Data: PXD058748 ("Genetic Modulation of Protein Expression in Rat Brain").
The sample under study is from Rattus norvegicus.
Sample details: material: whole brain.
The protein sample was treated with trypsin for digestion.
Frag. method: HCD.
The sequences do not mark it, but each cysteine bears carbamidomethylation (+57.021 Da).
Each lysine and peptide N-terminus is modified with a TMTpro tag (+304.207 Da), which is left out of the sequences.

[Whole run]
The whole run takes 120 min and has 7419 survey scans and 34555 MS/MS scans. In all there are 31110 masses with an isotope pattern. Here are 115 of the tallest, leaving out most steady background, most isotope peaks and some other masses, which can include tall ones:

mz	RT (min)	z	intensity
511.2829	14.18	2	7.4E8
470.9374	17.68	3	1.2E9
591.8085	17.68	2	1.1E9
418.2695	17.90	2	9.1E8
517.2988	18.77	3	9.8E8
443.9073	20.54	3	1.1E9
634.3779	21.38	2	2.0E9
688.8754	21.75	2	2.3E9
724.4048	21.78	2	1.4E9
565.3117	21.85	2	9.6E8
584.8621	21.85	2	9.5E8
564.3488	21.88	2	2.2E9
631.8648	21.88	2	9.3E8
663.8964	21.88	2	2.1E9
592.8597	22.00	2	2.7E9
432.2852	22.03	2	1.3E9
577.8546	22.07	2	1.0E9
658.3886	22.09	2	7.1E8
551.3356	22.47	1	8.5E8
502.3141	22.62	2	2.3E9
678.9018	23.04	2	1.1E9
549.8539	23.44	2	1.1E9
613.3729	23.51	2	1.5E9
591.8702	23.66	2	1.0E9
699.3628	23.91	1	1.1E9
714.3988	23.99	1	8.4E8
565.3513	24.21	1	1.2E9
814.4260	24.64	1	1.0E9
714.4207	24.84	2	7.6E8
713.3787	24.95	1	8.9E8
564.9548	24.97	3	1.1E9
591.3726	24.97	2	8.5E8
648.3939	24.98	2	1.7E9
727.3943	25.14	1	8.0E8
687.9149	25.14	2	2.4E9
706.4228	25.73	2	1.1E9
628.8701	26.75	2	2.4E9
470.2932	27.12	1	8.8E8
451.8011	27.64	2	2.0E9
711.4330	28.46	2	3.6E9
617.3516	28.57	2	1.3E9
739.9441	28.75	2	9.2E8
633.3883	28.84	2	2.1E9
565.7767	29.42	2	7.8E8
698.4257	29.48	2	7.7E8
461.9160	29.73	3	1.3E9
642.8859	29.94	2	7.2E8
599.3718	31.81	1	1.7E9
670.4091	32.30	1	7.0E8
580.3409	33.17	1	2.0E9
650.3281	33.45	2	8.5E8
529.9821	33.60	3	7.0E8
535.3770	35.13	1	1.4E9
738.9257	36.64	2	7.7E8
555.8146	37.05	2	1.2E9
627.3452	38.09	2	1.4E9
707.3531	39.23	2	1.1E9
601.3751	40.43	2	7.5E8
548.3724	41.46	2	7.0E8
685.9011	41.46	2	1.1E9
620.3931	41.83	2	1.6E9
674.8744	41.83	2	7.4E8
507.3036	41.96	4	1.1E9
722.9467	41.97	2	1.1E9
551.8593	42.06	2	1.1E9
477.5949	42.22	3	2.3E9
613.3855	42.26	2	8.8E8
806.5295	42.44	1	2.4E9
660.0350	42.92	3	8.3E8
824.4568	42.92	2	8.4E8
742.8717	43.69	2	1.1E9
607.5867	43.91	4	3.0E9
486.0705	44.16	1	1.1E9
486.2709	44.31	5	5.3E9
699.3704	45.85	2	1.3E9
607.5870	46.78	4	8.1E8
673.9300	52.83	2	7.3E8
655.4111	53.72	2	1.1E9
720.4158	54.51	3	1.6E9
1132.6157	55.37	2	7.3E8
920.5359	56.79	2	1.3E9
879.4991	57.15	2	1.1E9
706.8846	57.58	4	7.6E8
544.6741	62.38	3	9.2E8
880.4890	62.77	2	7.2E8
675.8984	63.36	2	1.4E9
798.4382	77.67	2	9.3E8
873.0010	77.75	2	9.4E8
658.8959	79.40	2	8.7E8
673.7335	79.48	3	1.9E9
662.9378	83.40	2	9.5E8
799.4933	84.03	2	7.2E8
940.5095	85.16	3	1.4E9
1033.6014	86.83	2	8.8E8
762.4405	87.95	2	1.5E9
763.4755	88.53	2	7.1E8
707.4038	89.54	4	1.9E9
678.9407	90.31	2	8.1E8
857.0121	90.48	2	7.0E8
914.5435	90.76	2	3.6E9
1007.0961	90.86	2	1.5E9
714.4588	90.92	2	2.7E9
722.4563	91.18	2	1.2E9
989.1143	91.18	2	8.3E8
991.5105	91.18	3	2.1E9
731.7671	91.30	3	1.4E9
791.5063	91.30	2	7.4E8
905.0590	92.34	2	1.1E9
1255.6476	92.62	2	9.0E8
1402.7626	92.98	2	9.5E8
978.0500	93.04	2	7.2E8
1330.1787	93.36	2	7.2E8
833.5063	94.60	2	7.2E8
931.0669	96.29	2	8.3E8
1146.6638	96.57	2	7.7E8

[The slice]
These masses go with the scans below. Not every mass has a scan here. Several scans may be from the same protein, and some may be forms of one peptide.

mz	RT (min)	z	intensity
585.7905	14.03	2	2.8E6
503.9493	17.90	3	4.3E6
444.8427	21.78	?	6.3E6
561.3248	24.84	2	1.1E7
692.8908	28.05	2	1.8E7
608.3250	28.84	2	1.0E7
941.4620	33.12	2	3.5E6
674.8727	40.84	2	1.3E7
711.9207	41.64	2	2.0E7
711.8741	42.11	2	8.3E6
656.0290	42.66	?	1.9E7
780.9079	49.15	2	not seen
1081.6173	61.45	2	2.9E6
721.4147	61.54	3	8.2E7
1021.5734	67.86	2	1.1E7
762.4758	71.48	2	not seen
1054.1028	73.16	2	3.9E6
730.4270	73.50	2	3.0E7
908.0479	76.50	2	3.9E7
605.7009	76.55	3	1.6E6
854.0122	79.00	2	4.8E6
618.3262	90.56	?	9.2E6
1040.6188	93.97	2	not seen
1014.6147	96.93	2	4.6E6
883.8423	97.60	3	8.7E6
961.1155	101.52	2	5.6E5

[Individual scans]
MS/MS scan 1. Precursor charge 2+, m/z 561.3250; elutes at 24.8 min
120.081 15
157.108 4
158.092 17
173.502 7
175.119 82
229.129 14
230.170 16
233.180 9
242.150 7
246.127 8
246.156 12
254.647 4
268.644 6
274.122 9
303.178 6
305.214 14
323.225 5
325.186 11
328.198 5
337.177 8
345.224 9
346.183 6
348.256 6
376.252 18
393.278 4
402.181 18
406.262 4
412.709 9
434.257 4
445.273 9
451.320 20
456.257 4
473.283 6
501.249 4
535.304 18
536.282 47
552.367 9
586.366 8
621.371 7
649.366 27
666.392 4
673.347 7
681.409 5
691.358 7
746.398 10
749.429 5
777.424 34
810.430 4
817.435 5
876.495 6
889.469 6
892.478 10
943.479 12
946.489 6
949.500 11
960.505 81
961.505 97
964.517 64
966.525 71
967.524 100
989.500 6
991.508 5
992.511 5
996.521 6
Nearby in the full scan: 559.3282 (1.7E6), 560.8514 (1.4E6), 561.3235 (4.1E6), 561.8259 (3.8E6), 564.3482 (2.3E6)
Matched peaks: 175.119: y1 | 246.156: y2 | 345.224: y3 | 473.283: y4 | 586.366: y5 | 746.398: y6 | 376.252: b1 | 536.282: b2 | 649.366: b3 | 777.424: b4 | 876.495: b5 | 157.108: y1-H2O | 158.092: y1-NH3 | 229.129: y2-NH3 | 328.198: y3-NH3 | 456.257: y4-NH3 | 348.256: a1 | 621.371: a3 | 749.429: a4 | 402.181: int(CLQ) | 501.249: int(CLQV) | 305.214: tag ion
Sequences that fit:
* ACLQVAR [very strong, 99%]

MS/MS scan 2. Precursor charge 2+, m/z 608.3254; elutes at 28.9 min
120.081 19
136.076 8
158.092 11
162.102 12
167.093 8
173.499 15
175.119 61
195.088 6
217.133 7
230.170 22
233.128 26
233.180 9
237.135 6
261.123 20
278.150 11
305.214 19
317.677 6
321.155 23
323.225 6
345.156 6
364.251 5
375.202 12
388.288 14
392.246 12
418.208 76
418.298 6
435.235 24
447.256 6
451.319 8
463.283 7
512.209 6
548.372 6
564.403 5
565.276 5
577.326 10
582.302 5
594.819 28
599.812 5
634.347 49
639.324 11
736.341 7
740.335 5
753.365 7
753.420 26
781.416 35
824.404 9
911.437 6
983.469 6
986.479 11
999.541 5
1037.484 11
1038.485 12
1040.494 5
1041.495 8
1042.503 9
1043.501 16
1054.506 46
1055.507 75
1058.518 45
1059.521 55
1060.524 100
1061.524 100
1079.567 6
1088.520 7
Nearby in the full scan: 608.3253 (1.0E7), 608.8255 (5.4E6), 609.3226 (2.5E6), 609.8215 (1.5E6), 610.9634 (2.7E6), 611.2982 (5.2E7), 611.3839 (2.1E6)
Matched peaks: 175.119: y1 | 435.235: y3 | 582.302: y4 | 639.324: y5 | 753.365: y6 | 824.404: y7 | 392.246: b1 | 463.283: b2 | 577.326: b3 | 634.347: b4 | 781.416: b5 | 158.092: y1-NH3 | 321.155: y2-NH3 | 418.208: y3-NH3 | 565.276: y4-NH3 | 736.341: y6-NH3 | 364.251: a1 | 753.420: a5 | 599.812: precursor-NH3^2 | 120.081: Imm-F | 136.076: Imm-Y | 305.214: tag ion
Sequences that fit:
* SANGFPYR [very strong, 99%]

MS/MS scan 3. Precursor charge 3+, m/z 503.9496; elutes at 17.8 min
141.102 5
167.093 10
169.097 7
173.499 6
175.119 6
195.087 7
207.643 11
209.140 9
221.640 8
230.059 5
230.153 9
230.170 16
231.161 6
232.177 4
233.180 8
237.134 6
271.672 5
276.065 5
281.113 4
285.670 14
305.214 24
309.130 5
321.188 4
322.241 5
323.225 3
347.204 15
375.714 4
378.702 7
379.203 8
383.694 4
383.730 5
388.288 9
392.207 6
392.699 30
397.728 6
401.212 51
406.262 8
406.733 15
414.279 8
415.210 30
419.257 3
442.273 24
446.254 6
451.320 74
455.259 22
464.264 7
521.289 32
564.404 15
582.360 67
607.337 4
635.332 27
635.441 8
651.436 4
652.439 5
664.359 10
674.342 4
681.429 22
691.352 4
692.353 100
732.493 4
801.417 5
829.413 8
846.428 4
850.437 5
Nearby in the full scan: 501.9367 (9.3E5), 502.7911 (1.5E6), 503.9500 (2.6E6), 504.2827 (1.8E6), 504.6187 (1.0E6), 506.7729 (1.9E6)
Matched peaks: 451.320: y1 | 582.360: y2 | 681.429: y3 | 406.262: b1 | 521.289: b2 | 635.332: b3 | 692.353: b4 | 829.413: b5 | 415.210: b5^2 | 674.342: b4-H2O | 607.337: a3 | 664.359: a4 | 801.417: a5 | 167.093: int(GH-CO) | 195.087: int(GH) | 209.140: int(HV-CO) | 237.134: int(HV) | 309.130: int(NGH) | 305.214: tag ion
Sequences that fit:
* TDNGHVMK [very strong, 99%]

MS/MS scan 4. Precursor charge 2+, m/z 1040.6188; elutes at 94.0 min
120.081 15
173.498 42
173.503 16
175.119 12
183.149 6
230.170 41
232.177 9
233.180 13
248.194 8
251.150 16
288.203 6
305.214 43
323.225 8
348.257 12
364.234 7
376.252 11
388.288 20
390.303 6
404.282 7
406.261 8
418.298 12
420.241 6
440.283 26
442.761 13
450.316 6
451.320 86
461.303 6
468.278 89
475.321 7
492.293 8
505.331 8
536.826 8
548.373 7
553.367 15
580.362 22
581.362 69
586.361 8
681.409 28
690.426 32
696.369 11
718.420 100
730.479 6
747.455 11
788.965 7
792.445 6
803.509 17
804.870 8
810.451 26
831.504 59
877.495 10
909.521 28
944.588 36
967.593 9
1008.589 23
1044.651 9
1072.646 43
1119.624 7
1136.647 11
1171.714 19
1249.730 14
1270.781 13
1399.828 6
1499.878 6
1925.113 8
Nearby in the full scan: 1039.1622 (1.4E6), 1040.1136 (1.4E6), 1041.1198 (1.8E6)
Matched peaks: 451.320: y1 | 580.362: y2 | 681.409: y3 | 810.451: y4 | 909.521: y5 | 1008.589: y6 | 1136.647: y7 | 1249.730: y8 | 1499.878: y10 | 468.278: b1 | 581.362: b2 | 718.420: b3 | 831.504: b4 | 944.588: b5 | 1072.646: b6 | 536.826: b6^2 | 1171.714: b7 | 586.361: b7^2 | 1270.781: b8 | 1399.828: b9 | 792.445: y4-H2O | 1119.624: y7-NH3 | 440.283: a1 | 553.367: a2 | 690.426: a3 | 803.509: a4 | 1044.651: a6 | 251.150: int(LH) | 364.234: int(LHL) | 492.293: int(HLLQ) | 305.214: tag ion
Sequences that fit:
* YLHLLQVVETEK [very strong, 99%]

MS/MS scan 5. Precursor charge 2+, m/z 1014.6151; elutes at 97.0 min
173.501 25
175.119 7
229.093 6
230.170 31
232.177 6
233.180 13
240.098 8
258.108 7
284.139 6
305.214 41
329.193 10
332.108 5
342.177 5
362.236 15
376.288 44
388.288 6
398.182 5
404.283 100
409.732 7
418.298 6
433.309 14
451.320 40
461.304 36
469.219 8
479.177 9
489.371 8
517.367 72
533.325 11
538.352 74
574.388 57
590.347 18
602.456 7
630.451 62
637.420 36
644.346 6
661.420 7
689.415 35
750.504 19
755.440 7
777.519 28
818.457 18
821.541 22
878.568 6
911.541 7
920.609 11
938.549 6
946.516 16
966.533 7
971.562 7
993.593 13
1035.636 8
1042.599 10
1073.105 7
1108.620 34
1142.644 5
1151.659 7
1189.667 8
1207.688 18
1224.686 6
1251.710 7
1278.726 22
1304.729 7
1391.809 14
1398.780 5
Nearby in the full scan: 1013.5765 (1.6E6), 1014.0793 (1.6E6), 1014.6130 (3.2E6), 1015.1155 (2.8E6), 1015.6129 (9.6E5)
Matched peaks: 451.320: y1 | 538.352: y2 | 637.420: y3 | 750.504: y4 | 821.541: y5 | 920.609: y6 | 1035.636: y7 | 1251.710: y9 | 1398.780: y10 | 404.283: b1 | 517.367: b2 | 630.451: b3 | 777.519: b4 | 878.568: b5 | 993.593: b6 | 1108.620: b7 | 1207.688: b8 | 1278.726: b9 | 1391.809: b10 | 433.309: y1-H2O | 376.288: a1 | 489.371: a2 | 602.456: a3 | 332.108: int(TDD) | 479.177: int(FTDD) | 305.214: tag ion
Sequences that fit:
* VLLFTDDVALVSK [very strong, 99%]

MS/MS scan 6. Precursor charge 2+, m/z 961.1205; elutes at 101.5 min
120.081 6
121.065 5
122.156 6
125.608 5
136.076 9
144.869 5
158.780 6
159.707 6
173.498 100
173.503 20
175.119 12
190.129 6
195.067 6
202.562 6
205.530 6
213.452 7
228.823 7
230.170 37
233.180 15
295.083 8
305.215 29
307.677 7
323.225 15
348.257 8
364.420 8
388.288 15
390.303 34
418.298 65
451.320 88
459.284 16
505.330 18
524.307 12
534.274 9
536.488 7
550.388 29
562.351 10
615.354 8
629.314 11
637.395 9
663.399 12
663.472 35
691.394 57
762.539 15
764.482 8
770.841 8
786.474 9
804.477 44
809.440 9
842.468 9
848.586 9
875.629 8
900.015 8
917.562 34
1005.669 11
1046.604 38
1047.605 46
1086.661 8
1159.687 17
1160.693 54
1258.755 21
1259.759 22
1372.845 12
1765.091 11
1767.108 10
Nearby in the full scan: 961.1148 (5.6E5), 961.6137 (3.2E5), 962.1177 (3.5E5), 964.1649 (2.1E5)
Matched peaks: 451.320: y1 | 550.388: y2 | 663.472: y3 | 762.539: y4 | 875.629: y5 | 418.298: b1 | 505.330: b2 | 562.351: b3 | 691.394: b4 | 804.477: b5 | 917.562: b6 | 1046.604: b7 | 1159.687: b8 | 1258.755: b9 | 786.474: b5-H2O | 390.303: a1 | 663.399: a4 | 305.215: tag ion | 1047.605: b7 M+1 | 1259.759: b9 M+1
Sequences that fit:
* ISGEIIELVLVK [strong, 90%]

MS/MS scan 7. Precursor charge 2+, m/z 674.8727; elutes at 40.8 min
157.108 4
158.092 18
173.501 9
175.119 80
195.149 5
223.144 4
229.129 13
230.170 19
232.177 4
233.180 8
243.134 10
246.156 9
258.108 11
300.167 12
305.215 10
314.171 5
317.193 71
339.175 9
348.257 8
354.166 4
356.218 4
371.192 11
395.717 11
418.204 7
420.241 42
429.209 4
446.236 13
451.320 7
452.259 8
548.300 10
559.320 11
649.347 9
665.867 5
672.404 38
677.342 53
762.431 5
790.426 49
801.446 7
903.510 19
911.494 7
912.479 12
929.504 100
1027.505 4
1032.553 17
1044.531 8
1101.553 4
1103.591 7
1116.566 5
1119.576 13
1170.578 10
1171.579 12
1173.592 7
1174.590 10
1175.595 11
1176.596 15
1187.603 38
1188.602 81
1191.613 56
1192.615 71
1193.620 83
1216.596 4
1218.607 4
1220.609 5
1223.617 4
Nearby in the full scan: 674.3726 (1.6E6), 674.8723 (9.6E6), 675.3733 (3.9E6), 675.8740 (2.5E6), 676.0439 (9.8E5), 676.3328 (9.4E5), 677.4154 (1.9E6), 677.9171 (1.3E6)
Matched peaks: 175.119: y1 | 246.156: y2 | 317.193: y3 | 446.236: y4 | 559.320: y5 | 672.404: y6 | 801.446: y7 | 929.504: y8 | 420.241: b1 | 548.300: b2 | 677.342: b3 | 790.426: b4 | 903.510: b5 | 1032.553: b6 | 1103.591: b7 | 157.108: y1-H2O | 158.092: y1-NH3 | 229.129: y2-NH3 | 300.167: y3-NH3 | 429.209: y4-NH3 | 911.494: y8-H2O | 912.479: y8-NH3 | 649.347: a3 | 762.431: a4 | 665.867: precursor-H2O^2 | 243.134: int(EL) | 258.108: int(QE) | 314.171: int(LEA) | 356.218: int(ELL) | 371.192: int(QEL) | 305.215: tag ion
Sequences that fit:
* DQELLEAAR [very strong, 99%]

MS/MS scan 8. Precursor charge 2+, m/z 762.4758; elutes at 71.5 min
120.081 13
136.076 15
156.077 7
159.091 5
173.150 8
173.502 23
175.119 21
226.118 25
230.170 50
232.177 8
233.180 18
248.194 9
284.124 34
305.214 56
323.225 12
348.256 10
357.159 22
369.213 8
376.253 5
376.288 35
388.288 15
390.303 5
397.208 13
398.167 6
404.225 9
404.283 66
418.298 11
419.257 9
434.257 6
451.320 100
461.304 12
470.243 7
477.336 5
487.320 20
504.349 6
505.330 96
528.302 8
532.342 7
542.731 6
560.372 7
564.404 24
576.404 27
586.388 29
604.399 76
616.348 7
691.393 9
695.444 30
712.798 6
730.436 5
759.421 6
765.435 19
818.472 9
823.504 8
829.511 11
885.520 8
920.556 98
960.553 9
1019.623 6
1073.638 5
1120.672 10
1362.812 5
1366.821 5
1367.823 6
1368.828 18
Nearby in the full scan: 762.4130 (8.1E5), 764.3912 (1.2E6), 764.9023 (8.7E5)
Matched peaks: 451.320: y1 | 564.404: y2 | 695.444: y3 | 823.504: y4 | 920.556: y5 | 1019.623: y6 | 1120.672: y7 | 404.283: b1 | 505.330: b2 | 604.399: b3 | 829.511: b5 | 960.553: b6 | 1073.638: b7 | 487.320: b2-H2O | 586.388: b3-H2O | 376.288: a1 | 477.336: a2 | 576.404: a3 | 226.118: int(PQ) | 357.159: int(PQM) | 470.243: int(PQMI) | 305.214: tag ion
Sequences that fit:
* VTVPQMIK [very strong, 99%]

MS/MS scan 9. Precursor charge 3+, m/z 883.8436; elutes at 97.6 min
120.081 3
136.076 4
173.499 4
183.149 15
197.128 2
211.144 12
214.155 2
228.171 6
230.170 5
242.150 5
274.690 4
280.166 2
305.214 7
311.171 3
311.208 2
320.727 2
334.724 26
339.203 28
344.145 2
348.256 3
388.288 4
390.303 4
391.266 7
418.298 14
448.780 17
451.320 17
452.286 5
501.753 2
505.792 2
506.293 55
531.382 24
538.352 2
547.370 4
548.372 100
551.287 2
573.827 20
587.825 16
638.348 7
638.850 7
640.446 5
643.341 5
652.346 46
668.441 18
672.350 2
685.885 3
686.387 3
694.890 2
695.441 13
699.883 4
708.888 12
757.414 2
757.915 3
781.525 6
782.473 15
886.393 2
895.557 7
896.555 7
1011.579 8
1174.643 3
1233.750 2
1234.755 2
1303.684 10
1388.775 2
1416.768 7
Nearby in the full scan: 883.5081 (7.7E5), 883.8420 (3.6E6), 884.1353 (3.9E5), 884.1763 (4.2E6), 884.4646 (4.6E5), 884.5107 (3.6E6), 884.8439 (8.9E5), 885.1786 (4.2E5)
Matched peaks: 451.320: y1 | 548.372: y2 | 274.690: y2^2 | 695.441: y3 | 782.473: y4 | 895.557: y5 | 1233.750: y8 | 418.298: b1 | 531.382: b2 | 668.441: b3 | 334.724: b3^2 | 781.525: b4 | 391.266: b4^2 | 896.555: b5 | 448.780: b5^2 | 1011.579: b6 | 506.293: b6^2 | 1174.643: b7 | 587.825: b7^2 | 1303.684: b8 | 652.346: b8^2 | 1416.768: b9 | 708.888: b9^2 | 757.414: b10^2 | 643.341: b8-H2O^2 | 699.883: b9-H2O^2 | 390.303: a1 | 640.446: a3 | 1388.775: a9 | 183.149: int(LP-CO) | 211.144: int(LP) | 214.155: int(LQ-CO) | 242.150: int(LQ) | 339.203: int(PLQ) | 344.145: int(IDD) | 452.286: int(LPLQ) | 686.387: int(PLQLSF) | 120.081: Imm-F | 136.076: Imm-Y | 305.214: tag ion | 757.915: b10^2 M+1 | 1234.755: y8 M+1
Sequences that fit:
* ILHIDDYELPLQLSFPK [very strong, 99%]

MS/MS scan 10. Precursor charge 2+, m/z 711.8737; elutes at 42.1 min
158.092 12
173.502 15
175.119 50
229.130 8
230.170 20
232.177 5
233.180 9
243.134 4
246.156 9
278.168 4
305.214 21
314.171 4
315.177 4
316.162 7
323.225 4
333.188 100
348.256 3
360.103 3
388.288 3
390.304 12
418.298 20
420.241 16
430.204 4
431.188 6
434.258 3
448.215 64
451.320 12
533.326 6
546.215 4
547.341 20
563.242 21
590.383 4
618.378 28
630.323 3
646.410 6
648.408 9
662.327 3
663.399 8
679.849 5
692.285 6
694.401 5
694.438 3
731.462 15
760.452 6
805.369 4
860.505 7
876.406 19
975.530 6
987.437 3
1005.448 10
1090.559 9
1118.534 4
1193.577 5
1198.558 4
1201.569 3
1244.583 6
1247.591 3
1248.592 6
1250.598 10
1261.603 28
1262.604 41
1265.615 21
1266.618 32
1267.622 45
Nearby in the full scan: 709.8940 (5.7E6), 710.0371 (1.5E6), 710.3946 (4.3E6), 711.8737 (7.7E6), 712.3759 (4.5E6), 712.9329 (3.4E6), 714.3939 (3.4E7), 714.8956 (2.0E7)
Matched peaks: 175.119: y1 | 246.156: y2 | 333.188: y3 | 448.215: y4 | 563.242: y5 | 692.285: y6 | 805.369: y7 | 876.406: y8 | 1005.448: y9 | 418.298: b1 | 547.341: b2 | 618.378: b3 | 731.462: b4 | 860.505: b5 | 975.530: b6 | 1090.559: b7 | 158.092: y1-NH3 | 229.130: y2-NH3 | 315.177: y3-H2O | 316.162: y3-NH3 | 430.204: y4-H2O | 431.188: y4-NH3 | 546.215: y5-NH3 | 987.437: y9-H2O | 390.304: a1 | 590.383: a3 | 243.134: int(IE) | 314.171: int(EAI) | 360.103: int(EDD) | 305.214: tag ion
Sequences that fit:
* LEAIEDDSAR [very strong, 99%]

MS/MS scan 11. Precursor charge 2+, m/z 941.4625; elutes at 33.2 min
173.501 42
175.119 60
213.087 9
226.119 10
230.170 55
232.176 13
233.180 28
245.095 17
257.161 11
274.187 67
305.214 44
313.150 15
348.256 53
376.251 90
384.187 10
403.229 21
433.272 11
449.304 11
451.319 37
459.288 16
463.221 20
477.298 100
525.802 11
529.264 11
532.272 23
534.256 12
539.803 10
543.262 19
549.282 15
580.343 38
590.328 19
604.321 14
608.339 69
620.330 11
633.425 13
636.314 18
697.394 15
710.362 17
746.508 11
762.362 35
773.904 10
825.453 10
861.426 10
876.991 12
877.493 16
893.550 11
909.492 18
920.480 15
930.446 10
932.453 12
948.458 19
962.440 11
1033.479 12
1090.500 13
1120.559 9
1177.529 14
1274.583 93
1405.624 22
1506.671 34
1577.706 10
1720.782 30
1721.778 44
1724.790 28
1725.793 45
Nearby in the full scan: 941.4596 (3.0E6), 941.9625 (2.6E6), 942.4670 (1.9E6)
Matched peaks: 175.119: y1 | 274.187: y2 | 403.229: y3 | 532.272: y4 | 762.362: y6 | 962.440: y8 | 1033.479: y9 | 1090.500: y10 | 1177.529: y11 | 1274.583: y12 | 1405.624: y13 | 1506.671: y14 | 376.251: b1 | 477.298: b2 | 608.339: b3 | 920.480: b7 | 1120.559: b9 | 257.161: y2-NH3 | 459.288: b2-H2O | 590.328: b3-H2O | 348.256: a1 | 449.304: a2 | 580.343: a3 | 932.453: precursor-H2O^2 | 313.150: int(PSGA) | 384.187: int(PSGAA) | 305.214: tag ion
Sequences that fit:
* ATMPSGAAETEEEVR [very strong, 99%]

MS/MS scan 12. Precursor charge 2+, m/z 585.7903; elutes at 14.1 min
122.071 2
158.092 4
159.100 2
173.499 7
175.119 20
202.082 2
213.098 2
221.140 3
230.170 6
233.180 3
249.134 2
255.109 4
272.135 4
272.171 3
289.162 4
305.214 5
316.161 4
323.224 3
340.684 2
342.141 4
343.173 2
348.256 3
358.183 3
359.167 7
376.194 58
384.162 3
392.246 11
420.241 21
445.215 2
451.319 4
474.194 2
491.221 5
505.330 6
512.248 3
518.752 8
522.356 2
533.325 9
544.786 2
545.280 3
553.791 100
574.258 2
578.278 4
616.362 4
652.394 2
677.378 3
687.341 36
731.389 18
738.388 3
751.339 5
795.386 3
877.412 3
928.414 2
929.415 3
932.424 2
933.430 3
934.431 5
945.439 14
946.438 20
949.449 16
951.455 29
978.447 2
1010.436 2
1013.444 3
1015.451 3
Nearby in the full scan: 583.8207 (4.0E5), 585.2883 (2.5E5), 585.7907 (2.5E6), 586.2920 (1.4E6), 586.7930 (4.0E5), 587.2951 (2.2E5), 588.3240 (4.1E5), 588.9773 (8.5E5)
Matched peaks: 175.119: y1 | 289.162: y2 | 376.194: y3 | 491.221: y4 | 751.339: y6 | 420.241: b1 | 533.325: b2 | 795.386: b4 | 158.092: y1-NH3 | 272.135: y2-NH3 | 358.183: y3-H2O | 359.167: y3-NH3 | 474.194: y4-NH3 | 574.258: y5-CH4SO | 687.341: y6-CH4SO | 616.362: b3-CH4SO | 731.389: b4-CH4SO | 978.447: b6-H2O | 392.246: a1 | 505.330: a2 | 553.791: precursor-CH4SO^2 | 305.214: tag ion
Sequences that fit:
* DLM[Oxidation]DSNR [very strong, 99%]

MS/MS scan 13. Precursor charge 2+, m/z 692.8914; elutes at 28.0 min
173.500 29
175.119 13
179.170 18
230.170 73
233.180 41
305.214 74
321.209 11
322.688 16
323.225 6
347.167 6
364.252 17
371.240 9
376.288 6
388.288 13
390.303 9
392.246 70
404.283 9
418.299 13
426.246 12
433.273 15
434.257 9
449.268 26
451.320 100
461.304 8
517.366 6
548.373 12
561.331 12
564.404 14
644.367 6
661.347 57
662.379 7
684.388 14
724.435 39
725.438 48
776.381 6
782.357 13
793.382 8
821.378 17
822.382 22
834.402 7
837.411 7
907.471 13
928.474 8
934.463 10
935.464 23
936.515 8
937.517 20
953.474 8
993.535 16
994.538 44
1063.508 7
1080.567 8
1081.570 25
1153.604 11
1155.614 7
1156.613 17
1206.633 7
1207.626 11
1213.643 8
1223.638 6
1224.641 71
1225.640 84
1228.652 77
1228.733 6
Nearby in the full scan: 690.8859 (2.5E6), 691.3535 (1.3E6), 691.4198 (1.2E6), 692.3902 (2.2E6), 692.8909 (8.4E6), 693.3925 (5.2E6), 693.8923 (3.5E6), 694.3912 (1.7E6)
Matched peaks: 451.320: y1 | 564.404: y2 | 724.435: y3 | 936.515: y5 | 993.535: y6 | 392.246: b1 | 449.268: b2 | 661.347: b4 | 821.378: b5 | 934.463: b6 | 364.252: a1 | 793.382: a5 | 305.214: tag ion
Sequences that fit:
* SGPDCLK [very strong, 98%]

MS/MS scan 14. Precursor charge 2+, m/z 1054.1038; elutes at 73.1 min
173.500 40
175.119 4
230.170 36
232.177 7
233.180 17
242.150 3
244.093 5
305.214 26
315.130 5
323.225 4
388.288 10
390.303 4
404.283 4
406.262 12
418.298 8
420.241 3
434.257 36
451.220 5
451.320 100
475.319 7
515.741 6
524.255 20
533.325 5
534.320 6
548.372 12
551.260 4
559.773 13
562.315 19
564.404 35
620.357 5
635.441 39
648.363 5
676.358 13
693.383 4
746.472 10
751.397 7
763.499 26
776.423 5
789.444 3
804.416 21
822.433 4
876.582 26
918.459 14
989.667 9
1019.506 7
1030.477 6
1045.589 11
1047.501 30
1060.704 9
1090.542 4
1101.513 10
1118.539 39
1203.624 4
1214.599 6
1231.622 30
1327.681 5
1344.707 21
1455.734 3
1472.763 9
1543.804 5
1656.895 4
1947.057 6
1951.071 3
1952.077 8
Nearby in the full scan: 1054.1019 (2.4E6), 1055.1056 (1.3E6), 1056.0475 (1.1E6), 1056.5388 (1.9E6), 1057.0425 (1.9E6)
Matched peaks: 451.320: y1 | 564.404: y2 | 635.441: y3 | 763.499: y4 | 876.582: y5 | 989.667: y6 | 1060.704: y7 | 434.257: b1 | 562.315: b2 | 676.358: b3 | 804.416: b4 | 918.459: b5 | 1047.501: b6 | 1118.539: b7 | 1231.622: b8 | 1344.707: b9 | 1472.763: b10 | 1543.804: b11 | 1656.895: b12 | 746.472: y4-NH3 | 1030.477: b6-NH3 | 1101.513: b7-NH3 | 1214.599: b8-NH3 | 1327.681: b9-NH3 | 1455.734: b10-NH3 | 406.262: a1 | 534.320: a2 | 648.363: a3 | 776.423: a4 | 1019.506: a6 | 1090.542: a7 | 1203.624: a8 | 1045.589: precursor-NH3^2 | 242.150: int(LQ) | 244.093: int(NE) | 315.130: int(NEA) | 305.214: tag ion
Sequences that fit:
* EQNQNEALLQAIK [very strong, 99%]

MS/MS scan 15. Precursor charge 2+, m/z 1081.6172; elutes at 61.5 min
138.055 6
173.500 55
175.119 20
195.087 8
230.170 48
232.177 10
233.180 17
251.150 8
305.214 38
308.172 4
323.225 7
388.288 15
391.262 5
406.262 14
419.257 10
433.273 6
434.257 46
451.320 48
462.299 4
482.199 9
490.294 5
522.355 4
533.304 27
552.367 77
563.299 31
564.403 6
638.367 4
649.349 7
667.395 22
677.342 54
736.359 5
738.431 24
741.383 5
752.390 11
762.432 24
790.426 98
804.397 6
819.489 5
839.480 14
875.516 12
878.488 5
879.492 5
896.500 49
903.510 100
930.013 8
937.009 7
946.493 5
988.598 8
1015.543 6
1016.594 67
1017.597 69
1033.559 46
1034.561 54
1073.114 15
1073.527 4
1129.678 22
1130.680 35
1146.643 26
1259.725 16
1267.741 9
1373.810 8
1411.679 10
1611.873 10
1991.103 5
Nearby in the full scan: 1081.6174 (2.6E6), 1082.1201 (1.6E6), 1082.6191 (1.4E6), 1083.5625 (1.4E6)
Matched peaks: 451.320: y1 | 552.367: y2 | 667.395: y3 | 738.431: y4 | 839.480: y5 | 896.500: y6 | 1033.559: y7 | 1146.643: y8 | 1259.725: y9 | 434.257: b1 | 563.299: b2 | 677.342: b3 | 790.426: b4 | 903.510: b5 | 1016.594: b6 | 1129.678: b7 | 878.488: y6-H2O | 1015.543: y7-H2O | 406.262: a1 | 649.349: a3 | 762.432: a4 | 875.516: a5 | 988.598: a6 | 1073.114: precursor-NH3^2 | 195.087: int(HG) | 251.150: int(IH) | 308.172: int(IHG) | 305.214: tag ion | 879.492: y6-H2O M+1 | 1017.597: b6 M+1 | 1034.561: y7 M+1
Sequences that fit:
* EENLLIIHGTADTK [very strong, 99%]

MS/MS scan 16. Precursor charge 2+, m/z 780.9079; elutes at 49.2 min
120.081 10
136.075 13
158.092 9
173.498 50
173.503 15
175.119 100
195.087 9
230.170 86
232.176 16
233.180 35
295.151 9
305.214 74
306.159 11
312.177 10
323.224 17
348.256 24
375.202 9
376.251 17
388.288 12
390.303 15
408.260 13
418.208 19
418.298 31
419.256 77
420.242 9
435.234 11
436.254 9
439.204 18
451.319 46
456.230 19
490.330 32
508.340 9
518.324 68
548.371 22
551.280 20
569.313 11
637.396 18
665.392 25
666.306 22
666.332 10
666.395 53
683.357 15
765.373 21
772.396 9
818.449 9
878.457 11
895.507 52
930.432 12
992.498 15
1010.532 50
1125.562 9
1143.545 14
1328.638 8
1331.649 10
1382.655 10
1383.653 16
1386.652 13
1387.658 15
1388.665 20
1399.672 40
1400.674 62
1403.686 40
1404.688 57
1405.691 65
Matched peaks: 175.119: y1 | 312.177: y2 | 456.230: y4 | 569.313: y5 | 683.357: y6 | 895.507: y8 | 1010.532: y9 | 1125.562: y10 | 436.254: b1 | 551.280: b2 | 666.306: b3 | 765.373: b4 | 878.457: b5 | 992.498: b6 | 158.092: y1-NH3 | 295.151: y2-NH3 | 439.204: y4-NH3 | 666.332: y6-NH3 | 408.260: a1 | 772.396: precursor-NH3^2 | 305.214: tag ion
Sequences that fit:
* MDDVINISGHR [very strong, 99%]

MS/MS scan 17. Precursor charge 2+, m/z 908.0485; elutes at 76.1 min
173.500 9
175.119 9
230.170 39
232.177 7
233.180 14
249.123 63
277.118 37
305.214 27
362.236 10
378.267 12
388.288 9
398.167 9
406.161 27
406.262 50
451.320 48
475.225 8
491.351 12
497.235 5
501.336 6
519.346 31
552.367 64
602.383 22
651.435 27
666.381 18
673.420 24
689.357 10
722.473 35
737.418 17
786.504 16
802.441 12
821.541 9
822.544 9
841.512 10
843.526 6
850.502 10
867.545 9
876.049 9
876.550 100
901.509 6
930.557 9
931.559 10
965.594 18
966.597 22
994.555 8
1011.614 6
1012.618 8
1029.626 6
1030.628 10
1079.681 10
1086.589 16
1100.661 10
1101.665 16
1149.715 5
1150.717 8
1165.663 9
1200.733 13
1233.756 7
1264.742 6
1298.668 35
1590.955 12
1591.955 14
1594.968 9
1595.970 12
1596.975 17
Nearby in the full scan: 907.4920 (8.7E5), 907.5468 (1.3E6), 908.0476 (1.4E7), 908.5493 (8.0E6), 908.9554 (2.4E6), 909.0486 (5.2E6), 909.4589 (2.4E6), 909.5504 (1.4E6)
Matched peaks: 451.320: y1 | 552.367: y2 | 651.435: y3 | 722.473: y4 | 821.541: y5 | 965.594: y7 | 1149.715: y9 | 406.262: b1 | 519.346: b2 | 666.381: b3 | 737.418: b4 | 850.502: b5 | 994.555: b7 | 501.336: b2-H2O | 602.383: b3-CH4SO | 673.420: b4-CH4SO | 786.504: b5-CH4SO | 843.526: b6-CH4SO | 930.557: b7-CH4SO | 1029.626: b8-CH4SO | 1100.661: b9-CH4SO | 378.267: a1 | 491.351: a2 | 876.049: precursor-CH4SO^2 | 305.214: tag ion | 931.559: b7-CH4SO M+1
Sequences that fit:
* TLM[Oxidation]ALGSVAVTK [very strong, 99%]

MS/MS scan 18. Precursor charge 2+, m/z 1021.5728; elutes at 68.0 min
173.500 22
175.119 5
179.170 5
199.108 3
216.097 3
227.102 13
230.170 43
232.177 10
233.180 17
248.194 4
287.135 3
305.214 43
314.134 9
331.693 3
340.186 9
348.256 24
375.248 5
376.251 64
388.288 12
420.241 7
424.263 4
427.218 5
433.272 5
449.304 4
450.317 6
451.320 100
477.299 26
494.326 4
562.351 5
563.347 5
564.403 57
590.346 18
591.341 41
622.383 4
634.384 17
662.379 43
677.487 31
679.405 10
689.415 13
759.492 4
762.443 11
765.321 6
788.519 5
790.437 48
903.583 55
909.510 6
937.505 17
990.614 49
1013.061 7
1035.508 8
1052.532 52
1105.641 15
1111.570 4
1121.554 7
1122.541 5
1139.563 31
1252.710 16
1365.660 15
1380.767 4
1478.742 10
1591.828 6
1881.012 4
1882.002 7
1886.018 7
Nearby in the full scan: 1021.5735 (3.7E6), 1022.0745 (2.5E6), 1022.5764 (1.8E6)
Matched peaks: 451.320: y1 | 564.403: y2 | 677.487: y3 | 903.583: y5 | 990.614: y6 | 1105.641: y7 | 1252.710: y8 | 1380.767: y9 | 376.251: b1 | 477.299: b2 | 591.341: b3 | 662.379: b4 | 790.437: b5 | 937.505: b6 | 1052.532: b7 | 1139.563: b8 | 1365.660: b10 | 1478.742: b11 | 1591.828: b12 | 788.519: y4-H2O | 1035.508: b7-NH3 | 1121.554: b8-H2O | 1122.541: b8-NH3 | 348.256: a1 | 449.304: a2 | 563.347: a3 | 634.384: a4 | 762.443: a5 | 909.510: a6 | 1111.570: a8 | 1013.061: precursor-NH3^2 | 199.108: int(PE-CO) | 216.097: int(TN) | 227.102: int(PE) | 287.135: int(TNA) | 314.134: int(SPE) | 340.186: int(PEI) | 427.218: int(SPEI) | 305.214: tag ion
Sequences that fit:
* ATNAQFDSPEILK [very strong, 99%]

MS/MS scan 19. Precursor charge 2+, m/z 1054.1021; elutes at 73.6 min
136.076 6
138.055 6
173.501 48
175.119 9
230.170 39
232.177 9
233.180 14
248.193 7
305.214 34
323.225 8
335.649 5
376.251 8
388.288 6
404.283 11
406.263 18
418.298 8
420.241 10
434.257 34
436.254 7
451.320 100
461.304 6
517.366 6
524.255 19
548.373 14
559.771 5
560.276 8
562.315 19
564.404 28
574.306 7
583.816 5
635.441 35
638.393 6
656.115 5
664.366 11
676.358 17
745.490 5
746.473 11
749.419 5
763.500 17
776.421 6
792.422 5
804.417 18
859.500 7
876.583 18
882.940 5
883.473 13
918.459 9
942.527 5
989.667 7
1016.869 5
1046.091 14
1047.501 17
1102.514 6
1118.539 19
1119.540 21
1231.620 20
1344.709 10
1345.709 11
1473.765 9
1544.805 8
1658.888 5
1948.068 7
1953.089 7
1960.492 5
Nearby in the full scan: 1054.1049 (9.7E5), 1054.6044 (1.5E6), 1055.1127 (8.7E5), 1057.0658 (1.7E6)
The same precursor as scan 14. The peaks in common include scan 14's b8, b9, y1, y2, y3, y4, y5 and y6.
Matched peaks: 451.320: y1 | 564.404: y2 | 635.441: y3 | 763.500: y4 | 876.583: y5 | 989.667: y6 | 434.257: b1 | 562.315: b2 | 676.358: b3 | 804.417: b4 | 918.459: b5 | 1047.501: b6 | 1118.539: b7 | 1231.620: b8 | 1344.709: b9 | 745.490: y4-H2O | 746.473: y4-NH3 | 406.263: a1 | 776.421: a4 | 305.214: tag ion | 1119.540: b7 M+1 | 1345.709: b9 M+1
Sequences that fit:
* EQNQNEALLQAIK [very strong, 99%]

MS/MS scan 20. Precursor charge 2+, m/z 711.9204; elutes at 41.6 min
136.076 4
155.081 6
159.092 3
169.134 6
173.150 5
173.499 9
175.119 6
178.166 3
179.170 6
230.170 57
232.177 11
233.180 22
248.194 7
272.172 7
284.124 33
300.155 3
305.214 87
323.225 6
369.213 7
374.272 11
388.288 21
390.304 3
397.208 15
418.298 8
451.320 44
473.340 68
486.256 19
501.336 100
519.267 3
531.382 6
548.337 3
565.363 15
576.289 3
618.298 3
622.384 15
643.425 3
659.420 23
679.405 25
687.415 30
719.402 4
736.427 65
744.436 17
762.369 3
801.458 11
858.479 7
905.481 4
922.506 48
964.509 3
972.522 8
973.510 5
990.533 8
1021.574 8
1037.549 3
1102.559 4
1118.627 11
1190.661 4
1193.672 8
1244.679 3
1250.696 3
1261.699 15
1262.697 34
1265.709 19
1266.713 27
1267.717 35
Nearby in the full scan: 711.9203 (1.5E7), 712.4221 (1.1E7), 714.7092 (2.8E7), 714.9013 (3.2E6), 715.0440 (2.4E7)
Matched peaks: 451.320: y1 | 565.363: y2 | 622.384: y3 | 679.405: y4 | 736.427: y5 | 922.506: y6 | 1021.574: y7 | 501.336: b2 | 687.415: b3 | 744.436: b4 | 801.458: b5 | 858.479: b6 | 972.522: b7 | 548.337: y2-NH3 | 719.402: y5-NH3 | 905.481: y6-NH3 | 374.272: a1 | 473.340: a2 | 659.420: a3 | 159.092: Imm-W | 305.214: tag ion
Sequences that fit:
* PVWGGGNK [very strong, 99%]

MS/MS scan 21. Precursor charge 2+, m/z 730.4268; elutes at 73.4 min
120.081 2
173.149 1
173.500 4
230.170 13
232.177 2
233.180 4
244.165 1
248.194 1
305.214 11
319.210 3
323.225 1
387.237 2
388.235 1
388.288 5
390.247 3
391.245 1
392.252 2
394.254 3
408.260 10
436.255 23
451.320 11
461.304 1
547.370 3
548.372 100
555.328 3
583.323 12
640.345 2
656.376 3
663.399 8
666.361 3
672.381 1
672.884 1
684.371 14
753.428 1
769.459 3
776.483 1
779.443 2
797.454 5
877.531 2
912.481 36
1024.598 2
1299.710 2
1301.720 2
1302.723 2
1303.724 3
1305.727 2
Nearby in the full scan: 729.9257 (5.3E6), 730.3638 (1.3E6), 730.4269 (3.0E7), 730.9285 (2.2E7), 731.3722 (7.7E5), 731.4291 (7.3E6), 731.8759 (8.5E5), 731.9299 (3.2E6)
Matched peaks: 451.320: y1 | 548.372: y2 | 663.399: y3 | 776.483: y4 | 877.531: y5 | 1024.598: y6 | 436.255: b1 | 583.323: b2 | 684.371: b3 | 797.454: b4 | 912.481: b5 | 666.361: b3-H2O | 779.443: b4-H2O | 408.260: a1 | 555.328: a2 | 656.376: a3 | 769.459: a4 | 120.081: Imm-F | 305.214: tag ion
Sequences that fit:
* MFTIDPK [very strong, 99%]

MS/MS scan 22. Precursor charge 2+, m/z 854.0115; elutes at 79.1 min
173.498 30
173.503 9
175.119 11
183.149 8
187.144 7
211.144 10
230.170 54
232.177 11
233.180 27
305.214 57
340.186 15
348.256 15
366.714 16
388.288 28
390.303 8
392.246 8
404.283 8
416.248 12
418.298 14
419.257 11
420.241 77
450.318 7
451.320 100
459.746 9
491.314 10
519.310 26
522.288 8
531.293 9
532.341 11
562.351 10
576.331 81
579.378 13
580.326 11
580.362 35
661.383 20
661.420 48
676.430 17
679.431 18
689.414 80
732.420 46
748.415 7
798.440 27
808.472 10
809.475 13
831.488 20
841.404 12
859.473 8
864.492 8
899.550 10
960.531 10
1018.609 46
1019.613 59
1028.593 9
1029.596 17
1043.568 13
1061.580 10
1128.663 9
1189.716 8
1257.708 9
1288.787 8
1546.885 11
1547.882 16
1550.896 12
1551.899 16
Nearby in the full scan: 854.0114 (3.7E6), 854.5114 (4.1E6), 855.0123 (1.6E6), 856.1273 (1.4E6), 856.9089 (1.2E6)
Matched peaks: 451.320: y1 | 580.362: y2 | 679.431: y3 | 808.472: y4 | 1018.609: y6 | 420.241: b1 | 519.310: b2 | 576.331: b3 | 689.414: b4 | 899.550: b6 | 1028.593: b7 | 562.351: y2-H2O | 661.420: y3-H2O | 392.246: a1 | 491.314: a2 | 183.149: int(LP-CO) | 211.144: int(LP) | 340.186: int(PLE) | 305.214: tag ion | 1019.613: y6 M+1
Sequences that fit:
* DVGLPLEVEK [very strong, 99%]

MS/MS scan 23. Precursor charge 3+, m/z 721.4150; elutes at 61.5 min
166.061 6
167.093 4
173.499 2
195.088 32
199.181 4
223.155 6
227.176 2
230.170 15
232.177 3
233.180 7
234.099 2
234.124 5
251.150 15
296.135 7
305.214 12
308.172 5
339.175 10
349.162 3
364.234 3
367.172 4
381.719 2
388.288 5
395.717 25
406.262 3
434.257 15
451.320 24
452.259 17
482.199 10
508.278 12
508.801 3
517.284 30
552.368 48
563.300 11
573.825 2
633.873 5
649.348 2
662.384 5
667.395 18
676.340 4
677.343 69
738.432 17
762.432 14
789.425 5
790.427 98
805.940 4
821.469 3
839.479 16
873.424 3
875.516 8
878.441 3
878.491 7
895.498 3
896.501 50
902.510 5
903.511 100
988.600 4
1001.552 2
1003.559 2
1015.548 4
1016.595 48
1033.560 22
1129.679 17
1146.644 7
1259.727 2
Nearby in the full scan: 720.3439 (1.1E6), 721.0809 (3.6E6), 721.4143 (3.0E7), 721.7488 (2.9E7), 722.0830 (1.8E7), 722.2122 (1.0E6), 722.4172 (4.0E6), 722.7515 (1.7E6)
The same neutral mass as scan 15, in a different charge state and at about the same time. The peaks in common include that scan's y2, y3, y4, y5, y6, y7, y8 and y9.
Matched peaks: 451.320: y1 | 552.368: y2 | 667.395: y3 | 738.432: y4 | 839.479: y5 | 896.501: y6 | 1033.560: y7 | 517.284: y7^2 | 1146.644: y8 | 573.825: y8^2 | 1259.727: y9 | 434.257: b1 | 563.300: b2 | 677.343: b3 | 790.427: b4 | 903.511: b5 | 1016.595: b6 | 1129.679: b7 | 633.873: b8^2 | 662.384: b9^2 | 805.940: b12^2 | 821.469: y5-H2O | 878.491: y6-H2O | 1015.548: y7-H2O | 508.278: y7-H2O^2 | 406.262: a1 | 649.348: a3 | 762.432: a4 | 875.516: a5 | 988.600: a6 | 167.093: int(HG-CO) | 195.088: int(HG) | 199.181: int(LL-CO) | 223.155: int(IH-CO) | 227.176: int(LL) | 251.150: int(IH) | 296.135: int(HGT) | 308.172: int(IHG) | 364.234: int(IIH) | 367.172: int(HGTA) | 305.214: tag ion
Sequences that fit:
* EENLLIIHGTADTK [very strong, 99%]

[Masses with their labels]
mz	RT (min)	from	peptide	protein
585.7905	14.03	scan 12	DLM[Oxidation]DSNR	Rasgrf1
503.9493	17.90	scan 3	TDNGHVMK	Dpp10
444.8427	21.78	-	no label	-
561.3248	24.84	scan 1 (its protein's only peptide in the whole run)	ACLQVAR	Iah1 (rests on one peptide)
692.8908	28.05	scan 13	SGPDCLK	Vps13c
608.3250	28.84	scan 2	SANGFPYR	Map2
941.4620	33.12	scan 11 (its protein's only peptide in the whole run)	ATMPSGAAETEEEVR	Arhgef28 (rests on one peptide)
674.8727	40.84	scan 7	DQELLEAAR	Anks1b
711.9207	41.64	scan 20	PVWGGGNK	Csrp2
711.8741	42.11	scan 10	LEAIEDDSAR	Usp14
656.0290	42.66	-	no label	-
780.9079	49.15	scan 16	MDDVINISGHR	Acss1
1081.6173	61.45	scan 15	EENLLIIHGTADTK	Dpp10
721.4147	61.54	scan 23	EENLLIIHGTADTK	Dpp10
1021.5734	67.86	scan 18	ATNAQFDSPEILK	Tubgcp3
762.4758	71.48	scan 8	VTVPQMIK	Rasgrf1
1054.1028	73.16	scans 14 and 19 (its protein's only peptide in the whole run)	EQNQNEALLQAIK	Ttc4 (rests on one peptide)
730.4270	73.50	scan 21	MFTIDPK	Map2
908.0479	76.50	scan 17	TLM[Oxidation]ALGSVAVTK	Tagln3
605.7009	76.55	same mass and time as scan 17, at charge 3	TLM[Oxidation]ALGSVAVTK	Tagln3
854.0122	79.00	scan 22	DVGLPLEVEK	Krit1
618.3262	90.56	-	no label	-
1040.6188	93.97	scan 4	YLHLLQVVETEK	Rasgrf1
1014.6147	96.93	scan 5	VLLFTDDVALVSK	Vps13c
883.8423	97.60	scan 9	ILHIDDYELPLQLSFPK	Dpp10
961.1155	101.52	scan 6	ISGEIIELVLVK	Vps13c

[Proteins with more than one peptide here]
- Scans 2 and 21: 2 peptides of Microtubule-associated protein 2 (Map2, P15146). These scans cover residues 44-51 and 662-668 of its 1861 residues.
- Scans 3, 9, 15 and 23: 3 peptides of Inactive dipeptidyl peptidase 10 (Dpp10, Q6Q629). These scans cover residues 98-105, 537-553 and 716-729 of its 796 residues.
- Scans 4, 8 and 12: 3 peptides of Ras-specific guanine nucleotide-releasing factor 1 (Rasgrf1, P28818). These scans cover residues 143-154, 600-607 and 862-868 of its 1244 residues.
- Scans 5, 6 and 13: 3 peptides of Vacuolar protein sorting 13 homolog C (Vps13c, A0A8I5ZMR7). These scans cover residues 1885-1891, 2678-2689 and 3033-3045 of its 3718 residues.